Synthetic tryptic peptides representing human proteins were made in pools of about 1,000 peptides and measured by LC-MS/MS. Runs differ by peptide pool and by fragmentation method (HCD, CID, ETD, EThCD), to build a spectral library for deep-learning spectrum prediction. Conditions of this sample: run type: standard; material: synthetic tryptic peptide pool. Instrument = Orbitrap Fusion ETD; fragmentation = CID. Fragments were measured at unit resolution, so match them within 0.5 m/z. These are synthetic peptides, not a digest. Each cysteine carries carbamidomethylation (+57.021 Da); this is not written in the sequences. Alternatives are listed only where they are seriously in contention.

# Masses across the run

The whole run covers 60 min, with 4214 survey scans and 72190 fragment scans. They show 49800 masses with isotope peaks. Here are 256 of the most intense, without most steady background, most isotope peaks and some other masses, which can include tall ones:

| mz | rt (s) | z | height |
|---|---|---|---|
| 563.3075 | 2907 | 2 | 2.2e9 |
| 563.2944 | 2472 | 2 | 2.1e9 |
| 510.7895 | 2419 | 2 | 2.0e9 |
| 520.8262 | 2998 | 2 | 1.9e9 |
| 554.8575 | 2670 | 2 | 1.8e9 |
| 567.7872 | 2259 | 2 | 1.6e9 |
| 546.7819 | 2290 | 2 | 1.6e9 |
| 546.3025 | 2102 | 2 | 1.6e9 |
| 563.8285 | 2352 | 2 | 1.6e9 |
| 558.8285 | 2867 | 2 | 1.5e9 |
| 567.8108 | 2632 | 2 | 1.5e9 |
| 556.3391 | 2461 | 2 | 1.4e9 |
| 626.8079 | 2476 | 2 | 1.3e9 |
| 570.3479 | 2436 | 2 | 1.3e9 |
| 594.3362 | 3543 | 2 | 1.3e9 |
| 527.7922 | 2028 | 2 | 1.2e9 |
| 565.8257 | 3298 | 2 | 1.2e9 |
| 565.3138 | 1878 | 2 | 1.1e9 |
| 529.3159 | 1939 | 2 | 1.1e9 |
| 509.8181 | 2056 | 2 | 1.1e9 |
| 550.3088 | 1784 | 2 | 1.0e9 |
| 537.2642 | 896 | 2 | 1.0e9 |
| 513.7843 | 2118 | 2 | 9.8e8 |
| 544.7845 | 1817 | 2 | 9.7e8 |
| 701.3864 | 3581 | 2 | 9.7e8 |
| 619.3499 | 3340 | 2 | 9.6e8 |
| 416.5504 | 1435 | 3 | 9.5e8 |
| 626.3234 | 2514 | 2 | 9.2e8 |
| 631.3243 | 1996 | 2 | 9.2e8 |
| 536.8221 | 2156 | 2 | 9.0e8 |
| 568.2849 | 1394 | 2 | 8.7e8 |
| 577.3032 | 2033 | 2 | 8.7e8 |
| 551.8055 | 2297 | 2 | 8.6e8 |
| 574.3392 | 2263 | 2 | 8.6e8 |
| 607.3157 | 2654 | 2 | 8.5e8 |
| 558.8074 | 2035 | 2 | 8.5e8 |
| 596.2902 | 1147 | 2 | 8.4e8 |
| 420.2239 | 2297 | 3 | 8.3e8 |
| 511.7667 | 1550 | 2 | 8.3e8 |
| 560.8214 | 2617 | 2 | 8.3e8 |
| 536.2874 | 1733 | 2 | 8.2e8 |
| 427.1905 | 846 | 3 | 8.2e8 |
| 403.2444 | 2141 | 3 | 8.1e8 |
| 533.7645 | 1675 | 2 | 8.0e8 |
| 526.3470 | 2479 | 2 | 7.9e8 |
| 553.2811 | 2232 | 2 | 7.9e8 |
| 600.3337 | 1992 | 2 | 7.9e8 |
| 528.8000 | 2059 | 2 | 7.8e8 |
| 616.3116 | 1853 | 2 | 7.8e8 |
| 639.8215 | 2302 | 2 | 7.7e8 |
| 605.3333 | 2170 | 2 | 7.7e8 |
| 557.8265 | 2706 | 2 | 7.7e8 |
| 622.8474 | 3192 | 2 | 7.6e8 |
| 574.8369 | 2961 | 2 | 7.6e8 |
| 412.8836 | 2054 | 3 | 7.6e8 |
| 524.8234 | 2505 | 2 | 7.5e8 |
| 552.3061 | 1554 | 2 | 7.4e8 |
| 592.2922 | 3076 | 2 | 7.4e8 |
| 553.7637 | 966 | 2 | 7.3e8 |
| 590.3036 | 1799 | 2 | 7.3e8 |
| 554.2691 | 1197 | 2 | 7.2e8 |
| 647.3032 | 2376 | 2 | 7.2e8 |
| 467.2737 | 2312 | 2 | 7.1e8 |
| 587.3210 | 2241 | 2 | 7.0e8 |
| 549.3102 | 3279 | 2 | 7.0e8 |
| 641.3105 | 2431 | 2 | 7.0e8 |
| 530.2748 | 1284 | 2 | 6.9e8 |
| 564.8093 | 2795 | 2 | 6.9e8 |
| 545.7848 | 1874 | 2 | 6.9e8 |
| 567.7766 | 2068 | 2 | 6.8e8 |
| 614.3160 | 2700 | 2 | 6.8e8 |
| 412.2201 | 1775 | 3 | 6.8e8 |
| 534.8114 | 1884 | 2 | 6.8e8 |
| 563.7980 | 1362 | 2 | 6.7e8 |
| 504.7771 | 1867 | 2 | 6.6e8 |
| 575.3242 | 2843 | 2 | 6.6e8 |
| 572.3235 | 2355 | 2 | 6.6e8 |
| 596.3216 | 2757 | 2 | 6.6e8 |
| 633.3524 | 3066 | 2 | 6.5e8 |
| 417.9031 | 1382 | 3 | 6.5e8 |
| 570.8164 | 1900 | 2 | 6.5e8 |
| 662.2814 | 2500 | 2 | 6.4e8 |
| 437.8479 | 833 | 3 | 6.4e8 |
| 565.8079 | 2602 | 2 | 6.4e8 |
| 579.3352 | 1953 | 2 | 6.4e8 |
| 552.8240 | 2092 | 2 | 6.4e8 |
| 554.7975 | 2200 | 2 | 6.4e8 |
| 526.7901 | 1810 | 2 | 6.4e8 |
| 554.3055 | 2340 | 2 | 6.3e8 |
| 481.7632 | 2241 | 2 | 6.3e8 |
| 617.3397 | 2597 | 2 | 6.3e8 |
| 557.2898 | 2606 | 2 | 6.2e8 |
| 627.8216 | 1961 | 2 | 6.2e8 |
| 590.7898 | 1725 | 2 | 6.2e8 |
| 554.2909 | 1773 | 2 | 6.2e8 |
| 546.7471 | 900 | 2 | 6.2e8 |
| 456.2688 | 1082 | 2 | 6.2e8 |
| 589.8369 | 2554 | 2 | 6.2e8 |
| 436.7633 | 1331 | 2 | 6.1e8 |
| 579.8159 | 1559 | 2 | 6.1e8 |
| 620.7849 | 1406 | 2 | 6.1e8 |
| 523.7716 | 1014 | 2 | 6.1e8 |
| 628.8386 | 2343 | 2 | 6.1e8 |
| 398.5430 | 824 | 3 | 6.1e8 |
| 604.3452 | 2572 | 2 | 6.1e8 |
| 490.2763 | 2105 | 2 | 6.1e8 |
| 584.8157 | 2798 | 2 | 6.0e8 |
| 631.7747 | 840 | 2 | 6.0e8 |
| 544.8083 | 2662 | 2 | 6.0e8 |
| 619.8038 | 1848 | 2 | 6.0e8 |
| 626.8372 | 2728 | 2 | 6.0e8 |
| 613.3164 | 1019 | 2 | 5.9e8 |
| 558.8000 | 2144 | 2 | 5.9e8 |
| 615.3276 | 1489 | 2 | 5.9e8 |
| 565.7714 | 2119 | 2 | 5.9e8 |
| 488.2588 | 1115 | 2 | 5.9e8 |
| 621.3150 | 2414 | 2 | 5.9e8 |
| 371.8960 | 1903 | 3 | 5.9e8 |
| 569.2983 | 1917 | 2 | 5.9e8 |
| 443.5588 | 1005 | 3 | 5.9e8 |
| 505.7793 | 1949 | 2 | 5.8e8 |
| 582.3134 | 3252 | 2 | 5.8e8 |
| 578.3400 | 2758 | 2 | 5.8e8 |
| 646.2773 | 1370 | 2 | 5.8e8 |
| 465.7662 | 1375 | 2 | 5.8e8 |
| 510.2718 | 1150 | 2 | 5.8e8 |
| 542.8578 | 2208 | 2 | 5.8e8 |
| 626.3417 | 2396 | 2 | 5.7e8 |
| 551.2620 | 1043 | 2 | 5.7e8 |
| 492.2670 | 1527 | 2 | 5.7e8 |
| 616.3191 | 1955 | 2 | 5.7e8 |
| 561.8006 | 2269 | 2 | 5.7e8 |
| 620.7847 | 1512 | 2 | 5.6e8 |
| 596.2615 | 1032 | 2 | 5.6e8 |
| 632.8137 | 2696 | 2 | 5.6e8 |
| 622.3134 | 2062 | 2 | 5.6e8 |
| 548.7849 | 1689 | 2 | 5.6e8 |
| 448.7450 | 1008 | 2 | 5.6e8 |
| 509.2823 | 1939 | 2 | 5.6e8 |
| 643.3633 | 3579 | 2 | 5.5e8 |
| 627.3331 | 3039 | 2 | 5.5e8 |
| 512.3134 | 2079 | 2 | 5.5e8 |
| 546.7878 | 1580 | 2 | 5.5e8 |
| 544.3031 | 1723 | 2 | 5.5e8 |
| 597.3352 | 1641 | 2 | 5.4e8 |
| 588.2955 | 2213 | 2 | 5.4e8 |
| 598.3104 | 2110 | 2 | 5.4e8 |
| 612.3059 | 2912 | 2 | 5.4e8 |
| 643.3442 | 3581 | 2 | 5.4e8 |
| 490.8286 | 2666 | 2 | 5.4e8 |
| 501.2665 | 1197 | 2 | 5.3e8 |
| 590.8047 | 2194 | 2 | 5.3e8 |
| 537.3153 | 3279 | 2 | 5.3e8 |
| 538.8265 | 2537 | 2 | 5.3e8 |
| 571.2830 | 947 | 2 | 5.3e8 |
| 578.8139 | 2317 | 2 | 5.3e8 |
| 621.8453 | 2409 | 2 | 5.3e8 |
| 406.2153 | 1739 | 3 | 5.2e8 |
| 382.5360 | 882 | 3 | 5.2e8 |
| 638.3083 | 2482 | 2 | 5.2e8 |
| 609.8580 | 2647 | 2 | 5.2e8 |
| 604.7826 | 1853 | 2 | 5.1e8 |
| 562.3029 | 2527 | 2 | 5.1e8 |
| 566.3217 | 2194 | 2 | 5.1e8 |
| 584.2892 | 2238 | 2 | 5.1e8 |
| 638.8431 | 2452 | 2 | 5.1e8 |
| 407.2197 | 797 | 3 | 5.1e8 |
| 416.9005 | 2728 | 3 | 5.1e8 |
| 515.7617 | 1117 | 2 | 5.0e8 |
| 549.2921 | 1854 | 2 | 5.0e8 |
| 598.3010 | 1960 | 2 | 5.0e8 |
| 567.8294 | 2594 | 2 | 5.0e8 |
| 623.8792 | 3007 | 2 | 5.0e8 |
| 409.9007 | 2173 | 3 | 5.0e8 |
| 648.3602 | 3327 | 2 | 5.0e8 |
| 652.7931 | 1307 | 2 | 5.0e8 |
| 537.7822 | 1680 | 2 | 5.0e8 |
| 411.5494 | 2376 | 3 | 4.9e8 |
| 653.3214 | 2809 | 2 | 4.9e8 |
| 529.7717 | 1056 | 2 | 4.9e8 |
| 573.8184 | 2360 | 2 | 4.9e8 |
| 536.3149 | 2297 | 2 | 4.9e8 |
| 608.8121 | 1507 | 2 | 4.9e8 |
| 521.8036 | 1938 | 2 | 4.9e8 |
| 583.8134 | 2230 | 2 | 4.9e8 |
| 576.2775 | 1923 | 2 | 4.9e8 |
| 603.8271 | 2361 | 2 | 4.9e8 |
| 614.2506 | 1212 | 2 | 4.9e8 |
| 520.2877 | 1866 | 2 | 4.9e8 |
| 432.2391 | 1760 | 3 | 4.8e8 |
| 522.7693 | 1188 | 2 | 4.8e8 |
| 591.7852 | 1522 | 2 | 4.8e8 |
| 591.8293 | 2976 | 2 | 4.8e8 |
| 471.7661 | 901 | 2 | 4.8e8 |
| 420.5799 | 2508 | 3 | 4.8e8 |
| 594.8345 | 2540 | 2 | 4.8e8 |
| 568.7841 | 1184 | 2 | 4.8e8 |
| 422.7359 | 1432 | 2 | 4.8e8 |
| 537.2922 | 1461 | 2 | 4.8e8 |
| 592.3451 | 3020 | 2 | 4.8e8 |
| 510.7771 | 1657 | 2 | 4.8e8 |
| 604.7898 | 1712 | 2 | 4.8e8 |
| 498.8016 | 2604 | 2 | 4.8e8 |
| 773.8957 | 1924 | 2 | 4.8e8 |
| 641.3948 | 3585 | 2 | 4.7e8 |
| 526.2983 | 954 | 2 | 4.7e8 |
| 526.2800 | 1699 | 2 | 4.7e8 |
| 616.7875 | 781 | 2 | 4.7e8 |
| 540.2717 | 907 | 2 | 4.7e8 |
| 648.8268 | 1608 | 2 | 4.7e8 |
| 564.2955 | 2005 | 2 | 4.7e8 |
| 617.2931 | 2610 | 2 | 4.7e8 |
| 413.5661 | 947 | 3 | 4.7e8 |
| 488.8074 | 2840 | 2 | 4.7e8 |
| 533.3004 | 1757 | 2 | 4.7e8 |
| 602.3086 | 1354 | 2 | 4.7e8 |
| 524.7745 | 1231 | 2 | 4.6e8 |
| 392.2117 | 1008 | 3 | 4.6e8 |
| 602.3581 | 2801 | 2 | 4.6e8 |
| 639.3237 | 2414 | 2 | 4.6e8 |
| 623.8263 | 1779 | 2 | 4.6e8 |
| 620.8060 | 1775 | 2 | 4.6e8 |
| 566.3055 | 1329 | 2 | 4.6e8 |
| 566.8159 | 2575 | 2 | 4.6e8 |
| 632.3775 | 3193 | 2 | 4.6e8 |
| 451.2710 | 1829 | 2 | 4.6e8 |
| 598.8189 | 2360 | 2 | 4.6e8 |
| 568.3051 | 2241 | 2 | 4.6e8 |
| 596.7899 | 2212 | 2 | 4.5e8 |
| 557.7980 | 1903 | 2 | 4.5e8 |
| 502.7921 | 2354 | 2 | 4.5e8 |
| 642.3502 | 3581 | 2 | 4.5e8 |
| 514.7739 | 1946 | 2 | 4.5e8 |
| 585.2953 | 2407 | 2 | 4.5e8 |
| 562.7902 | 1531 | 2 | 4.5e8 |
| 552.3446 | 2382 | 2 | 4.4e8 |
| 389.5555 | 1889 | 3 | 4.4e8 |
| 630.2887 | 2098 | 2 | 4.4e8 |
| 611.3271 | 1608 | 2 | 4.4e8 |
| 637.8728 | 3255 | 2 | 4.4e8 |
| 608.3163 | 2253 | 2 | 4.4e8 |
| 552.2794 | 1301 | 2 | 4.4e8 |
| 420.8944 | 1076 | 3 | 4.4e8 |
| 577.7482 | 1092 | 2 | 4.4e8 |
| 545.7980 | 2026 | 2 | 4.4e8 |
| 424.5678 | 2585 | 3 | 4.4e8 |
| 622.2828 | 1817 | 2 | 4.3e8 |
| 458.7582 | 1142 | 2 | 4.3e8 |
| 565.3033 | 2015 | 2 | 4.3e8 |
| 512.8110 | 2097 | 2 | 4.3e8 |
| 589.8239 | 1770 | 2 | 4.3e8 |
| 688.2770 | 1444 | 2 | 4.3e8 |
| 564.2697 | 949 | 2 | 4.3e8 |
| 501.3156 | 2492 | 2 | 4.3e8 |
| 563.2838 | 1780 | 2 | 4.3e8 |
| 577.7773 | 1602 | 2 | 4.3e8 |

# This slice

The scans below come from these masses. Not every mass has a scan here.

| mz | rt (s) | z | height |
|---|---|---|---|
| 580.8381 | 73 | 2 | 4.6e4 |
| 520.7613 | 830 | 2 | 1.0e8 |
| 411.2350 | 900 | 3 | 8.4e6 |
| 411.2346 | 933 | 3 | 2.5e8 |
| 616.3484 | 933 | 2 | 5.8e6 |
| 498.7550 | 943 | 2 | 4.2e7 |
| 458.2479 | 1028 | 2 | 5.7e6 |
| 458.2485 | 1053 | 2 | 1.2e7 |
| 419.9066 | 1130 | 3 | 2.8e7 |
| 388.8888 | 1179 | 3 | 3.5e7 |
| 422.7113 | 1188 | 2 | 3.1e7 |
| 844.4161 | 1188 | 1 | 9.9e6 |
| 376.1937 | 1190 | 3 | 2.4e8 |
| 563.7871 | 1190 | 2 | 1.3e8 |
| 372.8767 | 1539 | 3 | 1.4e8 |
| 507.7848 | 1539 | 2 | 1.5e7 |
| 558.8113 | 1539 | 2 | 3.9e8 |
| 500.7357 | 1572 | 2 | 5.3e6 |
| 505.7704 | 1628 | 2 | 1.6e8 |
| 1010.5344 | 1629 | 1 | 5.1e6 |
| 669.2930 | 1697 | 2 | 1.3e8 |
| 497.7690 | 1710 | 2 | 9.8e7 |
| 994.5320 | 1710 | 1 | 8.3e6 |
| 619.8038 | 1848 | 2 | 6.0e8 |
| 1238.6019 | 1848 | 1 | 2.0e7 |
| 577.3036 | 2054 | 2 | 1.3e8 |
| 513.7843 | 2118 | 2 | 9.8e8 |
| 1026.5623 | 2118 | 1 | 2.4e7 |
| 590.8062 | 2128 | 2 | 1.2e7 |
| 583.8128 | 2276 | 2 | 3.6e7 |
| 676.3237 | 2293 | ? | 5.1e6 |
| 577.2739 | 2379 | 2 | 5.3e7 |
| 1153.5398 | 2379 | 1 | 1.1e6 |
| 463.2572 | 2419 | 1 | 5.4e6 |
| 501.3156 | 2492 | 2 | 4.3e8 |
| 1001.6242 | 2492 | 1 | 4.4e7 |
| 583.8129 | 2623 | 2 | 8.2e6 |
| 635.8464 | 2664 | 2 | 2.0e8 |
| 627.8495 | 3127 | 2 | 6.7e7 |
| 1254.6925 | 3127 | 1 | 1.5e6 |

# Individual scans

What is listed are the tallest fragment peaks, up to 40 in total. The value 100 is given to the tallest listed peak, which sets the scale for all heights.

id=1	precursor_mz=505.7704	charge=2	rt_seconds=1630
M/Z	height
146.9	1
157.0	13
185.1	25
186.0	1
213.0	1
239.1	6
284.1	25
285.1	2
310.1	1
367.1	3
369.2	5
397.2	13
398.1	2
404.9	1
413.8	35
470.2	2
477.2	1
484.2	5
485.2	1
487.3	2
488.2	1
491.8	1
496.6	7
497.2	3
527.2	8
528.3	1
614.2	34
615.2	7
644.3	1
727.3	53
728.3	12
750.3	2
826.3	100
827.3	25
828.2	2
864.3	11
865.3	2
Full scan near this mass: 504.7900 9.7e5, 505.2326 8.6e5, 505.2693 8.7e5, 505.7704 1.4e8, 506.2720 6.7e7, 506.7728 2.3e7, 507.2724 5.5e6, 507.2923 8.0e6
ID: AIVISCGYK [0.99]
Peaks accounted for:
* 157.0 = a2
* 185.1 = b2
* 284.1 = b3
* 310.1 = y2
* 367.1 = y3
* 369.2 = a4
* 397.2 = b4
* 398.1 = b4 13C
* 413.8 = y7^2+
* 484.2 = b5
* 485.2 = b5 13C
* 527.2 = y4
* 528.3 = y4 13C
* 614.2 = y5
* 615.2 = y5 13C
* 644.3 = b6
* 727.3 = y6
* 728.3 = y6 13C
* 826.3 = y7
* 827.3 = y7 13C
* 864.3 = b8
* 865.3 = b8 13C

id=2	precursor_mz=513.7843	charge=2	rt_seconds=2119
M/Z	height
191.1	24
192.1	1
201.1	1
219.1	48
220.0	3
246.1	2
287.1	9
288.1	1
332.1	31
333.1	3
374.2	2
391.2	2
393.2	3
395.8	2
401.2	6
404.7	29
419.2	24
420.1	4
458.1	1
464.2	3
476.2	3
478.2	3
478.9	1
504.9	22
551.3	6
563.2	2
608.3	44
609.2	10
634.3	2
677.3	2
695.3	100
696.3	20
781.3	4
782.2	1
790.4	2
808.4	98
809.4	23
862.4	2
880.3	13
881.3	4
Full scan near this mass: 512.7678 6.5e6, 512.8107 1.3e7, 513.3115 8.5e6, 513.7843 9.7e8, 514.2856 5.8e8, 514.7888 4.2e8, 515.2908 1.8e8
ID: AFISGSAFVK [0.99]
Peaks accounted for:
* 191.1 = a2
* 219.1 = b2
* 246.1 = y2
* 332.1 = b3
* 393.2 = y3
* 401.2 = b4-H2O
* 404.7 = y8^2+
* 419.2 = b4
* 420.1 = b4 13C
* 458.1 = b5-H2O
* 464.2 = y4
* 476.2 = b5
* 478.2 = y9^2+
* 504.9 = parent-H2O^2+
* 551.3 = y5
* 563.2 = b6
* 608.3 = y6
* 609.2 = y6 13C
* 634.3 = b7
* 677.3 = y7-H2O
* 695.3 = y7
* 696.3 = y7 13C
* 781.3 = b8
* 782.2 = b8 13C
* 808.4 = y8
* 809.4 = y8 13C
* 862.4 = b9-H2O
* 880.3 = b9
* 881.3 = b9 13C

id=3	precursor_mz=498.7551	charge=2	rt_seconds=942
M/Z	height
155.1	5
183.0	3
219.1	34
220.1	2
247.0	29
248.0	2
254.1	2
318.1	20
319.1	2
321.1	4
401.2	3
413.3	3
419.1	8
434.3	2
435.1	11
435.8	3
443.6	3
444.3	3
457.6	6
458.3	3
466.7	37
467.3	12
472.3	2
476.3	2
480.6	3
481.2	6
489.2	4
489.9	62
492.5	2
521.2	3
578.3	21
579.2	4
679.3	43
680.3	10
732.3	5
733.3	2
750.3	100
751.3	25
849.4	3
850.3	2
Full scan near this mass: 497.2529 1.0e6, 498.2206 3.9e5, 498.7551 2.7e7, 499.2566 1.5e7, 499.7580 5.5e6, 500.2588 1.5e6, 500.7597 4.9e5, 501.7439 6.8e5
ID: M[Oxidation]VATGSLSSK [0.99]
Peaks accounted for:
* 219.1 = a2
* 247.0 = b2
* 318.1 = b3
* 321.1 = y3
* 401.2 = b4-H2O
* 419.1 = b4
* 434.3 = y4
* 458.3 = b5-H2O
* 489.9 = parent-H2O^2+
* 521.2 = y5
* 578.3 = y6
* 579.2 = y6 13C
* 679.3 = y7
* 680.3 = y7 13C
* 732.3 = y8-H2O
* 750.3 = y8
* 751.3 = y8 13C
* 849.4 = y9
* 850.3 = b9

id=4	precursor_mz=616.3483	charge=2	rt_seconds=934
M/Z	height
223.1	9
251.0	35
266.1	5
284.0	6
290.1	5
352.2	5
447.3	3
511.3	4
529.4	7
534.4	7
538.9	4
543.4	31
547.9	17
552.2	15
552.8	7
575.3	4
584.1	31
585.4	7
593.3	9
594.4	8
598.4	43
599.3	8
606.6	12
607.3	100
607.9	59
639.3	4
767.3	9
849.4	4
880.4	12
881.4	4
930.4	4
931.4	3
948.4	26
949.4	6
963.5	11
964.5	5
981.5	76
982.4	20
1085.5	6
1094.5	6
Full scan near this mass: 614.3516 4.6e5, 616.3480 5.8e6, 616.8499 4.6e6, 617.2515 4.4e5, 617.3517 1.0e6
ID: HLTLQQQVHK [0.99]
Peaks accounted for:
* 223.1 = a2
* 251.0 = b2
* 266.1 = y2-H2O
* 284.0 = y2
* 352.2 = b3
* 447.3 = b4-H2O
* 511.3 = y4
* 538.9 = y9-H2O^2+
* 543.4 = b9^2+
* 547.9 = y9^2+
* 575.3 = b5-H2O
* 593.3 = b5
* 607.3 = parent-H2O^2+
* 639.3 = y5
* 767.3 = y6
* 849.4 = b7
* 880.4 = y7
* 881.4 = y7 13C
* 930.4 = b8-H2O
* 948.4 = b8
* 949.4 = b8 13C
* 963.5 = y8-H2O
* 964.5 = y8-H2O 13C
* 981.5 = y8
* 982.4 = y8 13C
* 1085.5 = b9
* 1094.5 = y9

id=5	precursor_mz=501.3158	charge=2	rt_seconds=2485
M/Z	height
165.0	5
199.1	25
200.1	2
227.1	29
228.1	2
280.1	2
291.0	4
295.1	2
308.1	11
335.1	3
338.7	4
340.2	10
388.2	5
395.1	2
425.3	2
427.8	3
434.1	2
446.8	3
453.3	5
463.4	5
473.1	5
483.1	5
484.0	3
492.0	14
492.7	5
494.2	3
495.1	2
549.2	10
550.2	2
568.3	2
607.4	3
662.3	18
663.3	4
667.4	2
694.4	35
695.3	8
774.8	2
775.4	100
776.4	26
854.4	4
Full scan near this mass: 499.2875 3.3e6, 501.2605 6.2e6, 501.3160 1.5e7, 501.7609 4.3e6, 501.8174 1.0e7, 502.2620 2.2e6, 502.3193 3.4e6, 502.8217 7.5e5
ID: LILLDVSTK [0.99]
Peaks accounted for:
* 199.1 = a2
* 227.1 = b2
* 335.1 = y3
* 340.2 = b3
* 388.2 = y7^2+
* 425.3 = a4
* 434.1 = y4
* 453.3 = b4
* 492.0 = parent-H2O^2+
* 549.2 = y5
* 550.2 = y5 13C
* 568.3 = b5
* 662.3 = y6
* 663.3 = y6 13C
* 667.4 = b6
* 775.4 = y7
* 776.4 = y7 13C

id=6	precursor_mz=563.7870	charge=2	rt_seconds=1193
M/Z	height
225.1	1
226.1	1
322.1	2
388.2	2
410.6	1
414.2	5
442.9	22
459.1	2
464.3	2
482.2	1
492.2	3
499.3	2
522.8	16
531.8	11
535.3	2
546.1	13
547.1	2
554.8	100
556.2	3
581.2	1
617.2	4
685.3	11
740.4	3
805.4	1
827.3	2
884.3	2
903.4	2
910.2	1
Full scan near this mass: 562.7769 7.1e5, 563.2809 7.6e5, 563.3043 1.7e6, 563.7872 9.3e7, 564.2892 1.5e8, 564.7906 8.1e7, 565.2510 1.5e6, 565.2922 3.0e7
ID: ELGPLASHM[Oxidation]R [0.99]
Peaks accounted for:
* 225.1 = b2-H2O
* 414.2 = y7^2+
* 442.9 = y8^2+
* 459.1 = y3
* 492.2 = b5-H2O
* 499.3 = y9^2+
* 546.1 = y4
* 547.1 = y4 13C
* 554.8 = parent-H2O^2+
* 581.2 = b6
* 617.2 = y5
* 805.4 = b8
* 884.3 = y8

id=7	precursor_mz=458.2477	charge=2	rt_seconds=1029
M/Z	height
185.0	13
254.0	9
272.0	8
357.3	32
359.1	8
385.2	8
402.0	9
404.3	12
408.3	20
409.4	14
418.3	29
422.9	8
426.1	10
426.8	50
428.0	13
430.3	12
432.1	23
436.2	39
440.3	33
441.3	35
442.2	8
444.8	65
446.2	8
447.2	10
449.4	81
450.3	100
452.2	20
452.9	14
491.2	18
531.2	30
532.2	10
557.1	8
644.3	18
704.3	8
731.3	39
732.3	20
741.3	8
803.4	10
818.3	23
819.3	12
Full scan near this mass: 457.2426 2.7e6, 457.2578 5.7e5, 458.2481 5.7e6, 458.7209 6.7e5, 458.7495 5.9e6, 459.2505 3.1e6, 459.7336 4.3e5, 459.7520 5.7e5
ID: PSSLVQER [0.99]
Peaks accounted for:
* 185.0 = b2
* 254.0 = b3-H2O
* 272.0 = b3
* 385.2 = b4
* 432.1 = y3
* 449.4 = parent-H2O^2+
* 531.2 = y4
* 532.2 = y4 13C
* 644.3 = y5
* 731.3 = y6
* 732.3 = y6 13C
* 741.3 = b7
* 818.3 = y7
* 819.3 = y7 13C

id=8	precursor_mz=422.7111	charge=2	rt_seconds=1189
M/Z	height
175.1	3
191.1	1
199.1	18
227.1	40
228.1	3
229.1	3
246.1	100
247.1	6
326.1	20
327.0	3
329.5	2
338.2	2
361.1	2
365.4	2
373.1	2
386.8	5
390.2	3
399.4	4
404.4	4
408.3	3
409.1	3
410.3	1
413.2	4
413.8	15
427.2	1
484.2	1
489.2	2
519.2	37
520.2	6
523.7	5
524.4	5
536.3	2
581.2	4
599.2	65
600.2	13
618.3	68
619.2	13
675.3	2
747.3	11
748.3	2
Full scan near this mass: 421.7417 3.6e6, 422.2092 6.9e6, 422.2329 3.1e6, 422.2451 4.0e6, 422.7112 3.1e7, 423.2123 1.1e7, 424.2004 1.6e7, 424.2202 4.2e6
ID: PEVTGDAR [0.99]
Peaks accounted for:
* 175.1 = y1
* 199.1 = a2
* 227.1 = b2
* 246.1 = y2
* 326.1 = b3
* 361.1 = y3
* 409.1 = b4-H2O
* 413.8 = parent-H2O^2+
* 427.2 = b4
* 484.2 = b5
* 519.2 = y5
* 520.2 = y5 13C
* 581.2 = b6-H2O
* 599.2 = b6
* 600.2 = b6 13C
* 618.3 = y6
* 619.2 = y6 13C
* 747.3 = y7
* 748.3 = y7 13C

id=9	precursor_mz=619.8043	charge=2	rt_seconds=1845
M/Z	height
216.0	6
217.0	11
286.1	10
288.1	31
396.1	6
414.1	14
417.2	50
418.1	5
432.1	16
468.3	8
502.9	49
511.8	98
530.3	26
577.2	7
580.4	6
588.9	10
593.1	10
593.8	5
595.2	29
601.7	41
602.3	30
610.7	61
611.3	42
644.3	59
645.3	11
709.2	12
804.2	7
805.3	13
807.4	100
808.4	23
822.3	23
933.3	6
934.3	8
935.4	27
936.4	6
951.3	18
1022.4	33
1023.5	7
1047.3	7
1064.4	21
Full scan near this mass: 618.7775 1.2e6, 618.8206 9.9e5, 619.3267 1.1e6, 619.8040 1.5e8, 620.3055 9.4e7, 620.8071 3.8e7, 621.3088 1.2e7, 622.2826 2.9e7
ID: DTSQYNLEIR [0.99]
Peaks accounted for:
* 217.0 = b2
* 286.1 = b3-H2O
* 288.1 = y2
* 414.1 = b4-H2O
* 417.2 = y3
* 418.1 = y3 13C
* 432.1 = b4
* 468.3 = y7^2+
* 511.8 = y8^2+
* 530.3 = y4
* 577.2 = b5-H2O
* 595.2 = b5
* 610.7 = parent-H2O^2+
* 644.3 = y5
* 645.3 = y5 13C
* 709.2 = b6
* 804.2 = b7-H2O
* 805.3 = b7-NH3
* 807.4 = y6
* 808.4 = y6 13C
* 822.3 = b7
* 933.3 = b8-H2O
* 934.3 = b8-NH3
* 935.4 = y7
* 936.4 = y7 13C
* 951.3 = b8
* 1022.4 = y8
* 1023.5 = y8 13C
* 1047.3 = b9-NH3
* 1064.4 = b9

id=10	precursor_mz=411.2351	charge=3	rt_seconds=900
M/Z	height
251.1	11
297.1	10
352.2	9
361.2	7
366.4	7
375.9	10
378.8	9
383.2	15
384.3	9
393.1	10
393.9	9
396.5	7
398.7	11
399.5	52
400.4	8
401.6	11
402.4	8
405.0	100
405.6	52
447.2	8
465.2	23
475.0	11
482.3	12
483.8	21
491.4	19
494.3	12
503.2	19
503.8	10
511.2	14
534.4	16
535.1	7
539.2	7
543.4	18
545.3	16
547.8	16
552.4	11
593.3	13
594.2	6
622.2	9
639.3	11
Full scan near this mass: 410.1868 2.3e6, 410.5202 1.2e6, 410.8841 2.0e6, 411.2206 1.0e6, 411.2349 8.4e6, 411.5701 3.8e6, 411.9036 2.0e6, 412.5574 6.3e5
The same neutral mass as scan 4, in a different charge state. Recurring here: scan 4's b2, b5, b9^2+, y4, y5 and y9^2+.
ID: HLTLQQQVHK [0.99]
Peaks accounted for:
* 251.1 = b2
* 297.1 = b5^2+
* 352.2 = b3 or b6-H2O^2+
* 361.2 = b6^2+
* 383.2 = y3
* 405.0 = parent-H2O^3+
* 447.2 = b4-H2O
* 465.2 = b4
* 475.0 = b8^2+
* 491.4 = y8^2+
* 511.2 = y4
* 543.4 = b9^2+
* 547.8 = y9^2+
* 593.3 = b5
* 594.2 = b5 13C
* 639.3 = y5

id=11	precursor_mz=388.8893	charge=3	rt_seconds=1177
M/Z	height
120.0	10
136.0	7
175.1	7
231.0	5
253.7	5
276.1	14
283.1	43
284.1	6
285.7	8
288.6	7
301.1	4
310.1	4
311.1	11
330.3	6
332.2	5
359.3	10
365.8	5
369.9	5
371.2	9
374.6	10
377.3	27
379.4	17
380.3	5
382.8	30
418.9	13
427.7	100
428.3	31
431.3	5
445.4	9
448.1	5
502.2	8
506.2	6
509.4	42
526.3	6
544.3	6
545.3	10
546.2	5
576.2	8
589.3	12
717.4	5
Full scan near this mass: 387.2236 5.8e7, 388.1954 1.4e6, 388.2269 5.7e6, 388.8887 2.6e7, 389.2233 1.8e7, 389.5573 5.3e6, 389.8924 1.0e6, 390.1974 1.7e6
ID: FYHKSLLTR [0.99]
Peaks accounted for:
* 120.0 = Imm-F
* 136.0 = Imm-Y
* 175.1 = y1
* 276.1 = y2
* 283.1 = a2
* 285.7 = y7^3+
* 288.6 = b4^2+
* 311.1 = b2
* 332.2 = b5^2+
* 359.3 = y6^2+
* 371.2 = y3-H2O
* 382.8 = parent-H2O^3+
* 418.9 = y7-H2O^2+
* 427.7 = y7^2+
* 445.4 = b7^2+
* 448.1 = b3
* 502.2 = y4
* 509.4 = y8^2+
* 576.2 = b4
* 589.3 = y5
* 717.4 = y6

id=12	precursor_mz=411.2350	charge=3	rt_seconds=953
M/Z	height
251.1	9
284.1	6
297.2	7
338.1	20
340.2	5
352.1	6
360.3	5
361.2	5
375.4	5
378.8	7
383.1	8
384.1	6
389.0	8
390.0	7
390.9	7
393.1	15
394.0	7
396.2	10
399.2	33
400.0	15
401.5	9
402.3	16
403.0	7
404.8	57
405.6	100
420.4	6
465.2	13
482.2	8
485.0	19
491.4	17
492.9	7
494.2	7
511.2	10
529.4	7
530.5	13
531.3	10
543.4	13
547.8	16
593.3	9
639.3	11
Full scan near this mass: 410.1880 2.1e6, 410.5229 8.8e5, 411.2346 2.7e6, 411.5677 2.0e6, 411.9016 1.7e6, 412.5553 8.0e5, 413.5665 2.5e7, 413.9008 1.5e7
Same precursor as scan 10. Shared peaks include that scan's b5^2+, b6^2+, b9^2+, y3, y4, y5, y8^2+ and y9^2+.
ID: HLTLQQQVHK [0.99]
Peaks accounted for:
* 251.1 = b2
* 284.1 = y2
* 297.2 = b5^2+
* 361.2 = b6^2+
* 383.1 = y3
* 404.8 = parent-H2O^3+
* 465.2 = b4
* 491.4 = y8^2+
* 511.2 = y4
* 543.4 = b9^2+
* 547.8 = y9^2+
* 593.3 = b5
* 639.3 = y5

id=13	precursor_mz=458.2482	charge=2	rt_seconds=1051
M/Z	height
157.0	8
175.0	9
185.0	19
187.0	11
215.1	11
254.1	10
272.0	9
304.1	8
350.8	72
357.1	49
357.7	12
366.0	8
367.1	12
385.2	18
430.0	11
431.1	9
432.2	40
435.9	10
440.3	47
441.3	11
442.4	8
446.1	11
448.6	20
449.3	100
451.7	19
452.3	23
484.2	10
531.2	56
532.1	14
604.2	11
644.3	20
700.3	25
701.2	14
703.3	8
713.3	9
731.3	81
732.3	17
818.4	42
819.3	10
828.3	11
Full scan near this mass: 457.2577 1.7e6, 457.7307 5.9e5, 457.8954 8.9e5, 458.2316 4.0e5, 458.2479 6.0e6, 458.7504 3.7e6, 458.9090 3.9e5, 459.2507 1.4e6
Same precursor as scan 7 and at about the same time. Recurring here: that scan's b2, b3, b4, y3, y4, y5, y6 and y7.
ID: PSSLVQER [0.99]
Peaks accounted for:
* 157.0 = a2
* 175.0 = y1
* 185.0 = b2
* 254.1 = b3-H2O
* 272.0 = b3
* 304.1 = y2
* 357.1 = y6-H2O^2+ or a4
* 366.0 = y6^2+
* 367.1 = b4-H2O
* 385.2 = b4
* 432.2 = y3
* 449.3 = parent-H2O^2+
* 484.2 = b5
* 531.2 = y4
* 532.1 = y4 13C
* 644.3 = y5
* 713.3 = y6-H2O or a7
* 731.3 = y6
* 732.3 = y6 13C
* 818.4 = y7
* 819.3 = y7 13C

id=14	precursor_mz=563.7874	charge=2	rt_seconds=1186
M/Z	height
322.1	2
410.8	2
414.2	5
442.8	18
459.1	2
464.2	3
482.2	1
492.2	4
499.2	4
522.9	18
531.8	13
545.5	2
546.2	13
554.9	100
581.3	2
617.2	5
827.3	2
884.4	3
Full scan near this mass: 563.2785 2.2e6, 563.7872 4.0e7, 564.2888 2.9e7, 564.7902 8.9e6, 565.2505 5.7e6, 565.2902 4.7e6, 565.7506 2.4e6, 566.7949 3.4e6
The same precursor as scan 6 and at about the same time. The peaks in common include scan 6's b6, y3, y4, y5, y7^2+, y8, y8^2+ and y9^2+.
ID: ELGPLASHM[Oxidation]R [0.99]
Peaks accounted for:
* 322.1 = y2
* 414.2 = y7^2+
* 442.8 = y8^2+
* 459.1 = y3
* 492.2 = b5-H2O
* 499.2 = y9^2+
* 546.2 = y4
* 554.9 = parent-H2O^2+
* 581.3 = b6
* 617.2 = y5
* 827.3 = y7
* 884.4 = y8

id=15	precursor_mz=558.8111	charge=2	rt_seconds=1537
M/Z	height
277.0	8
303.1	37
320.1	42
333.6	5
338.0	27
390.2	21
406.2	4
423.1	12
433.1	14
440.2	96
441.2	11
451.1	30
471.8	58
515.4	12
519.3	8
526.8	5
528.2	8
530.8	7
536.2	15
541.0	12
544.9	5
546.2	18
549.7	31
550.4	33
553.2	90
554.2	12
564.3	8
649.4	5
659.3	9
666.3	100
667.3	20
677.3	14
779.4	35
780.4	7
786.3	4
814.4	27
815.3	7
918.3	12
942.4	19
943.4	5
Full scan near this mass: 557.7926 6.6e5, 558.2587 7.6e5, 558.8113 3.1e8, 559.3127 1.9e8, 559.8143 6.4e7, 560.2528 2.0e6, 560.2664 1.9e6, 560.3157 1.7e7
ID: SSYLLIHQR [0.95]; else SSYLIIHQR [0.05]
Leucine and isoleucine cannot be told apart here.
Peaks accounted for (best match):
* 277.0 = y4^2+
* 303.1 = y2
* 320.1 = b3-H2O
* 333.6 = y5^2+
* 338.0 = b3
* 390.2 = y6^2+
* 423.1 = y3-NH3 or a4
* 433.1 = b4-H2O
* 440.2 = y3
* 441.2 = y3 13C
* 451.1 = b4
* 471.8 = y7^2+ or b8^2+
* 515.4 = y8^2+
* 536.2 = y4-NH3 or a5
* 546.2 = b5-H2O
* 549.7 = parent-H2O^2+
* 553.2 = y4
* 554.2 = y4 13C
* 564.3 = b5
* 659.3 = b6-H2O
* 666.3 = y5
* 667.3 = y5 13C
* 677.3 = b6
* 779.4 = y6
* 780.4 = y6 13C
* 786.3 = a7
* 814.4 = b7
* 815.3 = b7 13C
* 942.4 = y7 or b8

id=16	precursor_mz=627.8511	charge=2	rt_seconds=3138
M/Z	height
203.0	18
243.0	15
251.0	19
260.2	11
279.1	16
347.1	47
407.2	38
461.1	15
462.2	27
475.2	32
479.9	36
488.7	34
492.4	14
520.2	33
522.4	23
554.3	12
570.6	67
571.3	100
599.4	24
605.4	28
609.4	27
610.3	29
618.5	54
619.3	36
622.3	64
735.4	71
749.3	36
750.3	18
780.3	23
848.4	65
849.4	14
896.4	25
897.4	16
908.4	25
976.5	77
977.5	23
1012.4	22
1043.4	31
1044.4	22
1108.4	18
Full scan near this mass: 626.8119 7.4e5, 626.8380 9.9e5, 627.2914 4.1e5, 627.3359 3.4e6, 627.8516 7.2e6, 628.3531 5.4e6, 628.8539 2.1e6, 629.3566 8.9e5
ID: FMQLLFQSLK [0.99]
Peaks accounted for:
* 243.0 = y2-NH3
* 251.0 = a2
* 260.2 = y2
* 279.1 = b2
* 347.1 = y3
* 407.2 = b3
* 475.2 = y4
* 488.7 = y8^2+
* 520.2 = b4
* 554.3 = y9^2+
* 618.5 = parent-H2O^2+
* 622.3 = y5
* 735.4 = y6
* 780.3 = b6
* 848.4 = y7
* 849.4 = y7 13C
* 908.4 = b7
* 976.5 = y8
* 977.5 = y8 13C
* 1108.4 = b9

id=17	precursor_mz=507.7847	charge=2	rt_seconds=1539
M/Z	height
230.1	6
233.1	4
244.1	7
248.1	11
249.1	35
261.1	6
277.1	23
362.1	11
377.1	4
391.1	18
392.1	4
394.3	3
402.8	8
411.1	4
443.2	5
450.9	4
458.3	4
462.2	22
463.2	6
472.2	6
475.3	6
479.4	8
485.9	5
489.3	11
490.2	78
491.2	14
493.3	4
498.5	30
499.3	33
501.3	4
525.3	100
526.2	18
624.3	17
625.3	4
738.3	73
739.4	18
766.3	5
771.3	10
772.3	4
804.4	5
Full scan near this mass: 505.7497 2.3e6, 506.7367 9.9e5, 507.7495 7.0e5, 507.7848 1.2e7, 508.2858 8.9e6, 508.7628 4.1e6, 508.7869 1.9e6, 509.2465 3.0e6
ID: YLNVPPSPK [0.98]
Peaks accounted for:
* 244.1 = y2
* 249.1 = a2
* 277.1 = b2
* 391.1 = b3
* 392.1 = b3 13C
* 411.1 = y4-NH3
* 462.2 = a4
* 472.2 = b4-H2O
* 490.2 = b4
* 491.2 = b4 13C
* 498.5 = parent-H2O^2+
* 525.3 = y5
* 526.2 = y5 13C
* 624.3 = y6
* 625.3 = y6 13C
* 738.3 = y7
* 739.4 = y7 13C
* 771.3 = b7
* 772.3 = b7 13C

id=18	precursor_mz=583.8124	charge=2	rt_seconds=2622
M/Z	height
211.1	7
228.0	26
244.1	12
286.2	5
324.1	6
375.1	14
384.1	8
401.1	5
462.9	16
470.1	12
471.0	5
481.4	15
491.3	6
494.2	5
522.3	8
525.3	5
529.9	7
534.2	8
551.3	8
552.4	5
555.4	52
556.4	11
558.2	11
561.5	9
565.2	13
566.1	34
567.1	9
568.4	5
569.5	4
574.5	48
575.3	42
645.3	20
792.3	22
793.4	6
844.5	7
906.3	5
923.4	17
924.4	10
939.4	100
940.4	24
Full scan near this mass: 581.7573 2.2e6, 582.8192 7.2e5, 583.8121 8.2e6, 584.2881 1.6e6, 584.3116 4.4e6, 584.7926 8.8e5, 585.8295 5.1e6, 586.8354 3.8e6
ID: VQFFSSNLPK [0.99]
Peaks accounted for:
* 211.1 = b2-NH3
* 228.0 = b2
* 244.1 = y2
* 375.1 = b3
* 470.1 = y8^2+
* 494.2 = a4
* 522.3 = b4
* 525.3 = y9-H2O^2+
* 534.2 = y9^2+
* 558.2 = y5
* 574.5 = parent-H2O^2+
* 645.3 = y6
* 792.3 = y7
* 906.3 = b8-NH3
* 923.4 = b8
* 924.4 = b8 13C
* 939.4 = y8
* 940.4 = y8 13C

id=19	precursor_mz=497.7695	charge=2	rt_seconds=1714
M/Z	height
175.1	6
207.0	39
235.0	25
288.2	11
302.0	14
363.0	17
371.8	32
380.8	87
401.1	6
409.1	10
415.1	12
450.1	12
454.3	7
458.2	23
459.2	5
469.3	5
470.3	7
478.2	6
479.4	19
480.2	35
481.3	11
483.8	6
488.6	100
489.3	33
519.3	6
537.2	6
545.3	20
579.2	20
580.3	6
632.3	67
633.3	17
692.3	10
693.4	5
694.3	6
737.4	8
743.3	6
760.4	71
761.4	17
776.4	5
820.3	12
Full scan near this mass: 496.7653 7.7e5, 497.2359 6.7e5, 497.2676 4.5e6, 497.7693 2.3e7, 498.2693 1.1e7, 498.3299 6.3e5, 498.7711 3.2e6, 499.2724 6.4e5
ID: FSQSSGLLR [0.98]
Peaks accounted for:
* 175.1 = y1
* 207.0 = a2
* 235.0 = b2
* 288.2 = y2
* 363.0 = b3
* 371.8 = y7-H2O^2+
* 380.8 = y7^2+
* 401.1 = y3
* 415.1 = y8-H2O^2+
* 450.1 = b4
* 458.2 = y4
* 459.2 = y4 13C
* 488.6 = parent-H2O^2+
* 519.3 = b5-H2O
* 537.2 = b5
* 545.3 = y5
* 632.3 = y6
* 633.3 = y6 13C
* 743.3 = y7-NH3
* 760.4 = y7
* 761.4 = y7 13C
* 820.3 = b8

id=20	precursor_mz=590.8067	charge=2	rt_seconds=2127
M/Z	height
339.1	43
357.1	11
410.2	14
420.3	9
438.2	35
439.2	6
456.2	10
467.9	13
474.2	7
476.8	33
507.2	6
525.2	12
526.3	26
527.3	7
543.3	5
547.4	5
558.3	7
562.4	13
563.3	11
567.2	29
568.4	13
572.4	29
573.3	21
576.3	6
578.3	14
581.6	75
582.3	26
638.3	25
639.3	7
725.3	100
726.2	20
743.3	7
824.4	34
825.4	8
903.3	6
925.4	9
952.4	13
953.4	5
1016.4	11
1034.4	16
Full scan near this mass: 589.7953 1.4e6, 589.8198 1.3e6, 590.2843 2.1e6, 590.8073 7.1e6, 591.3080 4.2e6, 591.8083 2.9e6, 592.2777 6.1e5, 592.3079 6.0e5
ID: EVQVSAFCLK [0.99]
Peaks accounted for:
* 339.1 = b3-H2O
* 357.1 = b3
* 420.3 = y3
* 438.2 = b4-H2O
* 456.2 = b4
* 467.9 = y8-H2O^2+
* 476.8 = y8^2+
* 525.2 = b5-H2O
* 526.3 = y9^2+ or b5-NH3
* 543.3 = b5
* 567.2 = y4
* 568.4 = y4 13C
* 581.6 = parent-H2O^2+
* 638.3 = y5
* 639.3 = y5 13C
* 725.3 = y6
* 726.2 = y6 13C
* 743.3 = b7-H2O
* 824.4 = y7
* 825.4 = y7 13C
* 903.3 = b8-H2O
* 952.4 = y8
* 953.4 = y8 13C
* 1016.4 = b9-H2O
* 1034.4 = b9

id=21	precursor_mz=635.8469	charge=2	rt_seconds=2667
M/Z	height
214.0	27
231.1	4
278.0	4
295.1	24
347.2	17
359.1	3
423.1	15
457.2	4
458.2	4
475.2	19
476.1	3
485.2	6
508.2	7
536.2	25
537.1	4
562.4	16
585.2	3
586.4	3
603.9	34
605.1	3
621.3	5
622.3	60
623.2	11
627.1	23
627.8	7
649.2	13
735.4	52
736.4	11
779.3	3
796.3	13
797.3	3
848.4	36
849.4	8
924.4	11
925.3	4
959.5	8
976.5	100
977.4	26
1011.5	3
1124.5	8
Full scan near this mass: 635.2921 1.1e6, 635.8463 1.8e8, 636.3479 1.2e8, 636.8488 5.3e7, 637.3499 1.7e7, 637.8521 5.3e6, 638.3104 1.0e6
Compared with scan 16, the neutral mass is about 15.99 Da heavier. Recurring here: that scan's y3, y4, y5, y6, y7 and y8. Moved by the same mass: that scan's b2 to 295.1, b3 to 423.1, b4 to 536.2, b6 to 796.3, b7 to 924.4.
ID: FM[Oxidation]QLLFQSLK [0.99]
Peaks accounted for:
* 278.0 = b2-NH3
* 295.1 = b2
* 347.2 = y3
* 423.1 = b3
* 457.2 = y4-H2O
* 475.2 = y4
* 476.1 = y4 13C
* 508.2 = a4
* 536.2 = b4
* 537.1 = b4 13C
* 562.4 = y9^2+
* 621.3 = a5
* 622.3 = y5
* 623.2 = y5 13C
* 627.1 = parent-H2O^2+
* 649.2 = b5
* 735.4 = y6
* 736.4 = y6 13C
* 779.3 = b6-NH3
* 796.3 = b6
* 797.3 = b6 13C
* 848.4 = y7
* 849.4 = y7 13C
* 924.4 = b7
* 925.3 = b7 13C
* 959.5 = y8-NH3
* 976.5 = y8
* 977.4 = y8 13C
* 1011.5 = b8
* 1124.5 = b9

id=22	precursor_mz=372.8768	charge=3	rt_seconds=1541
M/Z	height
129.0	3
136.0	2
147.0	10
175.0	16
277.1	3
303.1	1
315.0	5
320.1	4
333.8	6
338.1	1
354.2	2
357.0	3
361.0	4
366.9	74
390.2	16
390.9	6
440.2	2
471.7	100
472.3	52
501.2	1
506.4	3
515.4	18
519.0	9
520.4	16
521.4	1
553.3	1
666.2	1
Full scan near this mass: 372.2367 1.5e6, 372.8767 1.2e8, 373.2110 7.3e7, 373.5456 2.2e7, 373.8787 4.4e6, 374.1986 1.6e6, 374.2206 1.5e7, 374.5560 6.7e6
Same neutral mass as scan 15, at another charge and at about the same time. Recurring here: that scan's b3, y2, y3, y4, y4^2+, y5^2+, y6^2+ and y8^2+.
ID: SSYLLIHQR [0.95]; else SSYLIIHQR [0.05]
Leucine and isoleucine cannot be told apart here.
Peaks accounted for (best match):
* 136.0 = Imm-Y
* 147.0 = a2
* 175.0 = b2 or y1
* 277.1 = y4^2+
* 303.1 = y2
* 320.1 = b3-H2O
* 333.8 = y5^2+
* 338.1 = b3
* 366.9 = parent-H2O^3+
* 390.2 = y6^2+
* 440.2 = y3
* 471.7 = y7^2+ or b8^2+
* 506.4 = y8-H2O^2+
* 515.4 = y8^2+
* 553.3 = y4

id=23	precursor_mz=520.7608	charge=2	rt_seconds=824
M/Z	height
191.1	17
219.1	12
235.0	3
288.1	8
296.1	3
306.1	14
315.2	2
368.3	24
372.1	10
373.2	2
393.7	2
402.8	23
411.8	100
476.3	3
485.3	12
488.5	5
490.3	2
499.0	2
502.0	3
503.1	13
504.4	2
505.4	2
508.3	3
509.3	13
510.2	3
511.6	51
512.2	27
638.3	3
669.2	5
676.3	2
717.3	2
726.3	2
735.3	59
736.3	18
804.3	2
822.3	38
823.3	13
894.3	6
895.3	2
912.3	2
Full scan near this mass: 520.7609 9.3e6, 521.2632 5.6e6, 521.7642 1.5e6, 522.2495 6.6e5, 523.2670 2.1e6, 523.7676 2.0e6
ID: AFSPEHGPAK [0.99]
Peaks accounted for:
* 191.1 = a2
* 219.1 = b2
* 288.1 = b3-H2O
* 306.1 = b3
* 315.2 = y3
* 368.3 = y7^2+
* 372.1 = y4
* 373.2 = y4 13C
* 402.8 = y8-H2O^2+
* 411.8 = y8^2+
* 476.3 = y9-H2O^2+
* 485.3 = y9^2+
* 509.3 = y5
* 510.2 = y5 13C
* 511.6 = parent-H2O^2+
* 638.3 = y6
* 669.2 = b6
* 717.3 = y7-H2O
* 726.3 = b7
* 735.3 = y7
* 736.3 = y7 13C
* 804.3 = y8-H2O
* 822.3 = y8
* 823.3 = b8
* 894.3 = b9
* 895.3 = b9 13C

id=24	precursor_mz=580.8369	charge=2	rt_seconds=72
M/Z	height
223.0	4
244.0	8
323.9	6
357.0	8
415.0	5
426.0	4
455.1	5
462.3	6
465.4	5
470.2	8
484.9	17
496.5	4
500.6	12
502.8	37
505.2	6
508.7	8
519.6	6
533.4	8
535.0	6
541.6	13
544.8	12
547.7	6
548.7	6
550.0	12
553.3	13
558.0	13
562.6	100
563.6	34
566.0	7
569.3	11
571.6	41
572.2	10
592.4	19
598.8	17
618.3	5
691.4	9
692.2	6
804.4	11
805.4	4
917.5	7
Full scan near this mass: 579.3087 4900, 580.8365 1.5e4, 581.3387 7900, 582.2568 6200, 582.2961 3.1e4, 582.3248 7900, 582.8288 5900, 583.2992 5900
ID: NELLVFLQGK [0.90]
Peaks accounted for:
* 244.0 = b2
* 357.0 = b3
* 470.2 = b4
* 569.3 = b5
* 571.6 = parent-H2O^2+
* 592.4 = y5
* 691.4 = y6
* 804.4 = y7
* 805.4 = y7 13C
* 917.5 = y8

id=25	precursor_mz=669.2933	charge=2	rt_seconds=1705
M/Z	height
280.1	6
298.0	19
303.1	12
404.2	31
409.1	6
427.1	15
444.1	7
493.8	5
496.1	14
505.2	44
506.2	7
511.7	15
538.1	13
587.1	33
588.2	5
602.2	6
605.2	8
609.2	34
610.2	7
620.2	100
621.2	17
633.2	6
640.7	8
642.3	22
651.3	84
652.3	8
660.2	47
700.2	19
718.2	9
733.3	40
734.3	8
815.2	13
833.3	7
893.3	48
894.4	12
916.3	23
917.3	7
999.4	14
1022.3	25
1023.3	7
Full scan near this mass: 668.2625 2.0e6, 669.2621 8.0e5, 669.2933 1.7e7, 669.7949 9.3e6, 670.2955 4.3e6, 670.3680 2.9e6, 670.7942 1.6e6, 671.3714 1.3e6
ID: EWECLDTTQR [0.99]
Peaks accounted for:
* 298.0 = b2-H2O
* 303.1 = y2
* 404.2 = y3
* 427.1 = b3-H2O
* 505.2 = y4
* 506.2 = y4 13C
* 511.7 = y8^2+
* 587.1 = b4-H2O
* 588.2 = b4-H2O 13C
* 602.2 = y5-H2O
* 605.2 = b4
* 620.2 = y5
* 621.2 = y5 13C
* 660.2 = parent-H2O^2+
* 700.2 = b5-H2O
* 718.2 = b5
* 733.3 = y6
* 734.3 = y6 13C
* 815.2 = b6-H2O
* 833.3 = b6
* 893.3 = y7
* 894.4 = y7 13C
* 916.3 = b7-H2O
* 917.3 = b7-H2O 13C
* 1022.3 = y8
* 1023.3 = y8 13C

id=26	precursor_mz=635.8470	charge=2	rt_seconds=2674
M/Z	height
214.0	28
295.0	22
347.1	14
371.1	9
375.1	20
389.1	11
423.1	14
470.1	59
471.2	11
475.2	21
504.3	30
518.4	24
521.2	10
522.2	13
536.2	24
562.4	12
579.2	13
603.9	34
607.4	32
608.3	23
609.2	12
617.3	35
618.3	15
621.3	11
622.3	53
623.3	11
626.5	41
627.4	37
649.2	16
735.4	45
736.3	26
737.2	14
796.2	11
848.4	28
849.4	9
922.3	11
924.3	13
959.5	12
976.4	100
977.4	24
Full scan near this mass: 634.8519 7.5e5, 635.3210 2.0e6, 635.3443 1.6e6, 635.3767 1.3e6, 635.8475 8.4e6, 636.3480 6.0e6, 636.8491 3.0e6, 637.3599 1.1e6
The same precursor as scan 21 and at about the same time. The peaks in common include scan 21's b7, y3, y4, y5, y6, y7, y8 and y9^2+.
ID: FM[Oxidation]QLLFQSLK [0.99]
Peaks accounted for:
* 295.0 = b2
* 347.1 = y3
* 423.1 = b3
* 475.2 = y4
* 536.2 = b4
* 562.4 = y9^2+
* 622.3 = y5
* 623.3 = y5 13C
* 626.5 = parent-H2O^2+
* 649.2 = b5
* 735.4 = y6
* 736.3 = y6 13C
* 796.2 = b6
* 848.4 = y7
* 849.4 = y7 13C
* 924.3 = b7
* 976.4 = y8
* 977.4 = y8 13C

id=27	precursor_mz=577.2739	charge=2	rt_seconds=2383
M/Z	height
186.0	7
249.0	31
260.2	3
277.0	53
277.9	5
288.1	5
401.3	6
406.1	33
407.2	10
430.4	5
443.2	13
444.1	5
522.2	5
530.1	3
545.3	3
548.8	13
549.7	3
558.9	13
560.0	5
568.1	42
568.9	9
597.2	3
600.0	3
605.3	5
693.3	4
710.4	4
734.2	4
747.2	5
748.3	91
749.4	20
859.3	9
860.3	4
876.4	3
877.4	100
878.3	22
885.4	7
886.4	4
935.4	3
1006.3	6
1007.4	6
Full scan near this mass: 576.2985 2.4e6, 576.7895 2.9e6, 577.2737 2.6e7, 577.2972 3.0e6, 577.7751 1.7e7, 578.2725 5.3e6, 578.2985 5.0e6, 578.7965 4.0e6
ID: FEEPEDFLK [0.99]
Peaks accounted for:
* 249.0 = a2
* 260.2 = y2
* 277.0 = b2
* 406.1 = b3
* 407.2 = y3
* 522.2 = y4
* 568.1 = parent-H2O^2+
* 747.2 = b6
* 748.3 = y6
* 749.4 = y6 13C
* 859.3 = y7-H2O
* 876.4 = b7-H2O
* 877.4 = y7
* 878.3 = y7 13C
* 1006.3 = y8
* 1007.4 = b8

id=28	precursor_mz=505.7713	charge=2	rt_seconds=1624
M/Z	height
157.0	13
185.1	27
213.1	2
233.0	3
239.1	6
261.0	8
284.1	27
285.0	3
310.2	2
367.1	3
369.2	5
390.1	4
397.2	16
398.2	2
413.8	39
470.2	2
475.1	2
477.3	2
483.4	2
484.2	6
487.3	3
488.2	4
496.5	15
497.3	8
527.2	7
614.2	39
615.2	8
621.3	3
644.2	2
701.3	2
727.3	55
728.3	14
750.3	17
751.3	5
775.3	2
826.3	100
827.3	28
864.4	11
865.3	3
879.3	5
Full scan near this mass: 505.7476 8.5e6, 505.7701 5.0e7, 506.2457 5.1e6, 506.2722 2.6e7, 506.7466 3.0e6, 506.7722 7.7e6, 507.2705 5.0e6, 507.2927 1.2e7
The same precursor as scan 1 and at about the same time. The peaks in common include that scan's b8, y2, y3, y4, y5, y6, y7 and y7^2+.
ID: AIVISCGYK [0.99]
Peaks accounted for:
* 157.0 = a2
* 185.1 = b2
* 284.1 = b3
* 310.2 = y2
* 367.1 = y3
* 369.2 = a4
* 397.2 = b4
* 398.2 = b4 13C
* 413.8 = y7^2+
* 470.2 = y8^2+
* 484.2 = b5
* 496.5 = parent-H2O^2+
* 527.2 = y4
* 614.2 = y5
* 615.2 = y5 13C
* 644.2 = b6
* 701.3 = b7
* 727.3 = y6
* 728.3 = y6 13C
* 826.3 = y7
* 827.3 = y7 13C
* 864.4 = b8
* 865.3 = b8 13C

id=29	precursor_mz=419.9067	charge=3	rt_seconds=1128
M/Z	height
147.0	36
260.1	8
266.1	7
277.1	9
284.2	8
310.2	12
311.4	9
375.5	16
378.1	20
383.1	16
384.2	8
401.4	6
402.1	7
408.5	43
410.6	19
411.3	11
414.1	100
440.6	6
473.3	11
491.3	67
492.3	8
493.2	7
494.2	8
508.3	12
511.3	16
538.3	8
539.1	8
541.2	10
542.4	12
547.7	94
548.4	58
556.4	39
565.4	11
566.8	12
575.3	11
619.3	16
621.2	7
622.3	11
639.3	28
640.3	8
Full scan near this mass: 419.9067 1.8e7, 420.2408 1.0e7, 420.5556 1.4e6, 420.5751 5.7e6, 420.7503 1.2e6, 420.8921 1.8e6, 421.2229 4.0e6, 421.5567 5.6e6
Compared with scan 10, this peptide measures about 26.01 Da heavier. The peaks in common include scan 10's y3, y4, y5, y8^2+ and y9^2+. Shifted by that mass, divided by the ion's charge: that scan's b2 to 277.1, b5 to 619.3, b5^2+ to 310.2, b9^2+ to 556.4.
ID: [Delta:H(2)C(2)]-HLTLQQQVHK [0.90]
Peaks accounted for:
* 147.0 = y1
* 266.1 = y2-H2O
* 277.1 = b2
* 284.2 = y2
* 310.2 = b5^2+
* 378.1 = b3
* 383.1 = y3
* 414.1 = parent-H2O^3+
* 440.6 = y7^2+
* 473.3 = b4-H2O
* 491.3 = y8^2+
* 494.2 = y4-NH3
* 511.3 = y4
* 547.7 = y9^2+
* 556.4 = b9^2+
* 619.3 = b5
* 622.3 = y5-NH3
* 639.3 = y5
* 640.3 = y5 13C

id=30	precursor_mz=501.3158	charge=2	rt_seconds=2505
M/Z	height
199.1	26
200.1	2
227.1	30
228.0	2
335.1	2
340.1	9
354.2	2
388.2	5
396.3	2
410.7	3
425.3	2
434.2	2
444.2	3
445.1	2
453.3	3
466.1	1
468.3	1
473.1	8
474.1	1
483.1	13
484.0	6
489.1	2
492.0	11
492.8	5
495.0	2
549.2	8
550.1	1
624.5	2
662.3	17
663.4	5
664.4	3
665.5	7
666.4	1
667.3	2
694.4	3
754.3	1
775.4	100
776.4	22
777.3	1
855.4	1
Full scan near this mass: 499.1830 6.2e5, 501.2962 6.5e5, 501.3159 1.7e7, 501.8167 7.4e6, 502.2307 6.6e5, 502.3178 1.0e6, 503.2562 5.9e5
The same precursor as scan 5 and at about the same time. The peaks in common include that scan's b4, b6, y3, y4, y5, y6, y7 and y7^2+.
ID: LILLDVSTK [0.99]
Peaks accounted for:
* 199.1 = a2
* 227.1 = b2
* 335.1 = y3
* 340.1 = b3
* 388.2 = y7^2+
* 434.2 = y4
* 453.3 = b4
* 492.0 = parent-H2O^2+
* 549.2 = y5
* 550.1 = y5 13C
* 662.3 = y6
* 663.4 = y6 13C
* 667.3 = b6
* 754.3 = b7
* 775.4 = y7
* 776.4 = y7 13C
* 855.4 = b8

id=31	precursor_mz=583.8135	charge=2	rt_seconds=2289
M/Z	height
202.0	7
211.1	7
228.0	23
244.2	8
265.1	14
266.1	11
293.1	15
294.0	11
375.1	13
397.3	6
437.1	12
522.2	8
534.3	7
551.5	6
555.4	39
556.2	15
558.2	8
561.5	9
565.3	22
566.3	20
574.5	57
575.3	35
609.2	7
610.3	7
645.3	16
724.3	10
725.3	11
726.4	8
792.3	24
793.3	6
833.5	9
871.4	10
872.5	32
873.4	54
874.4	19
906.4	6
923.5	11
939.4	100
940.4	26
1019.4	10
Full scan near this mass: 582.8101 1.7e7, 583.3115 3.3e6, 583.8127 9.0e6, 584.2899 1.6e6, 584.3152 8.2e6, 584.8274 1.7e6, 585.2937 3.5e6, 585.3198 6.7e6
Same precursor as scan 18, but 6 min earlier. Recurring here: that scan's b3, b4, b8, y2, y5, y6, y8 and y9^2+.
ID: VQFFSSNLPK [0.99]
Peaks accounted for:
* 211.1 = b2-NH3
* 228.0 = b2
* 244.2 = y2
* 375.1 = b3
* 522.2 = b4
* 534.3 = y9^2+
* 558.2 = y5
* 574.5 = parent-H2O^2+
* 609.2 = b5
* 645.3 = y6
* 792.3 = y7 or b7-H2O
* 906.4 = b8-NH3
* 923.5 = b8
* 939.4 = y8
* 940.4 = y8 13C

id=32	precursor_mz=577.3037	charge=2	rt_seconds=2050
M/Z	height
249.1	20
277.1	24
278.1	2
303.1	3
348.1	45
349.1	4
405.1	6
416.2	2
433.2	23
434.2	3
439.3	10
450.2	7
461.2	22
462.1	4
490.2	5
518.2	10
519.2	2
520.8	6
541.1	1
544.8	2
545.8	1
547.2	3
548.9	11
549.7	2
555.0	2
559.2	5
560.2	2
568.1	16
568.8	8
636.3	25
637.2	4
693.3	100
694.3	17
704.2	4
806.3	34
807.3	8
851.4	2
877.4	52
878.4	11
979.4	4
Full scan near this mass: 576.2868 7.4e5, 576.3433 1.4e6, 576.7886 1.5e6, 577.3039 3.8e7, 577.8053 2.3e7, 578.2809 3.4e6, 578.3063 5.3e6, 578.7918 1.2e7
ID: LYAIGGEFQR [0.99]
Peaks accounted for:
* 249.1 = a2
* 277.1 = b2
* 303.1 = y2
* 348.1 = b3
* 433.2 = a4
* 439.3 = y8^2+
* 450.2 = y3
* 461.2 = b4
* 462.1 = b4 13C
* 490.2 = a5
* 518.2 = b5
* 519.2 = b5 13C
* 520.8 = y9^2+
* 547.2 = a6
* 568.1 = parent-H2O^2+
* 636.3 = y5
* 637.2 = y5 13C
* 693.3 = y6
* 694.3 = y6 13C
* 704.2 = b7
* 806.3 = y7
* 807.3 = y7 13C
* 851.4 = b8
* 877.4 = y8
* 878.4 = y8 13C
* 979.4 = b9

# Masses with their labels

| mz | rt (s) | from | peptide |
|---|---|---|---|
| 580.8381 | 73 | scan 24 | NELLVFLQGK |
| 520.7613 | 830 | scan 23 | AFSPEHGPAK |
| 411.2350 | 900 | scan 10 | HLTLQQQVHK |
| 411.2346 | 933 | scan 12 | HLTLQQQVHK |
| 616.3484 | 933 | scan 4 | HLTLQQQVHK |
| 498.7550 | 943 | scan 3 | M[Oxidation]VATGSLSSK |
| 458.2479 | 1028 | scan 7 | PSSLVQER |
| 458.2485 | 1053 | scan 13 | PSSLVQER |
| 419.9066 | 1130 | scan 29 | [Delta:H(2)C(2)]-HLTLQQQVHK |
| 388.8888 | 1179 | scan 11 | FYHKSLLTR |
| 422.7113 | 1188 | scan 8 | PEVTGDAR |
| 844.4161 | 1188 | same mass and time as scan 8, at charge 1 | PEVTGDAR |
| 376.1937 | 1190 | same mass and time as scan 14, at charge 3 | ELGPLASHM[Oxidation]R |
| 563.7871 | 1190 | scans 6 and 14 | ELGPLASHM[Oxidation]R |
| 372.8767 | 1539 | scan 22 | SSYLLIHQR |
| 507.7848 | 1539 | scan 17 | YLNVPPSPK |
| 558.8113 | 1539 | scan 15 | SSYLLIHQR |
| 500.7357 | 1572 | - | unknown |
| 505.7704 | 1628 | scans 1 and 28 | AIVISCGYK |
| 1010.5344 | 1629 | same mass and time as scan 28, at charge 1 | AIVISCGYK |
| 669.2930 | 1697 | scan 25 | EWECLDTTQR |
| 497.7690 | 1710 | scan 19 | FSQSSGLLR |
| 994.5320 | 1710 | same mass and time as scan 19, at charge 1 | FSQSSGLLR |
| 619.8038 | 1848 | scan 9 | DTSQYNLEIR |
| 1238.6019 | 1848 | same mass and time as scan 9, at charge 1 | DTSQYNLEIR |
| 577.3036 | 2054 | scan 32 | LYAIGGEFQR |
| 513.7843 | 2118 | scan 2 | AFISGSAFVK |
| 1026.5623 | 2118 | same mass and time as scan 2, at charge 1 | AFISGSAFVK |
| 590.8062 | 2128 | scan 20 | EVQVSAFCLK |
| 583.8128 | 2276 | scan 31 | VQFFSSNLPK |
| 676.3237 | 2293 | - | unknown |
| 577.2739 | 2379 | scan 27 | FEEPEDFLK |
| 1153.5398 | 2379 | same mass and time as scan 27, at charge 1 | FEEPEDFLK |
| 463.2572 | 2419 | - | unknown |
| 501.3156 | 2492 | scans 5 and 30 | LILLDVSTK |
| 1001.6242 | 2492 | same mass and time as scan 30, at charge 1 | LILLDVSTK |
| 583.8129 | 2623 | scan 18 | VQFFSSNLPK |
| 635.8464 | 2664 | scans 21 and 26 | FM[Oxidation]QLLFQSLK |
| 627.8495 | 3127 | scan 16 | FMQLLFQSLK |
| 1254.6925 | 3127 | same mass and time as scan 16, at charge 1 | FMQLLFQSLK |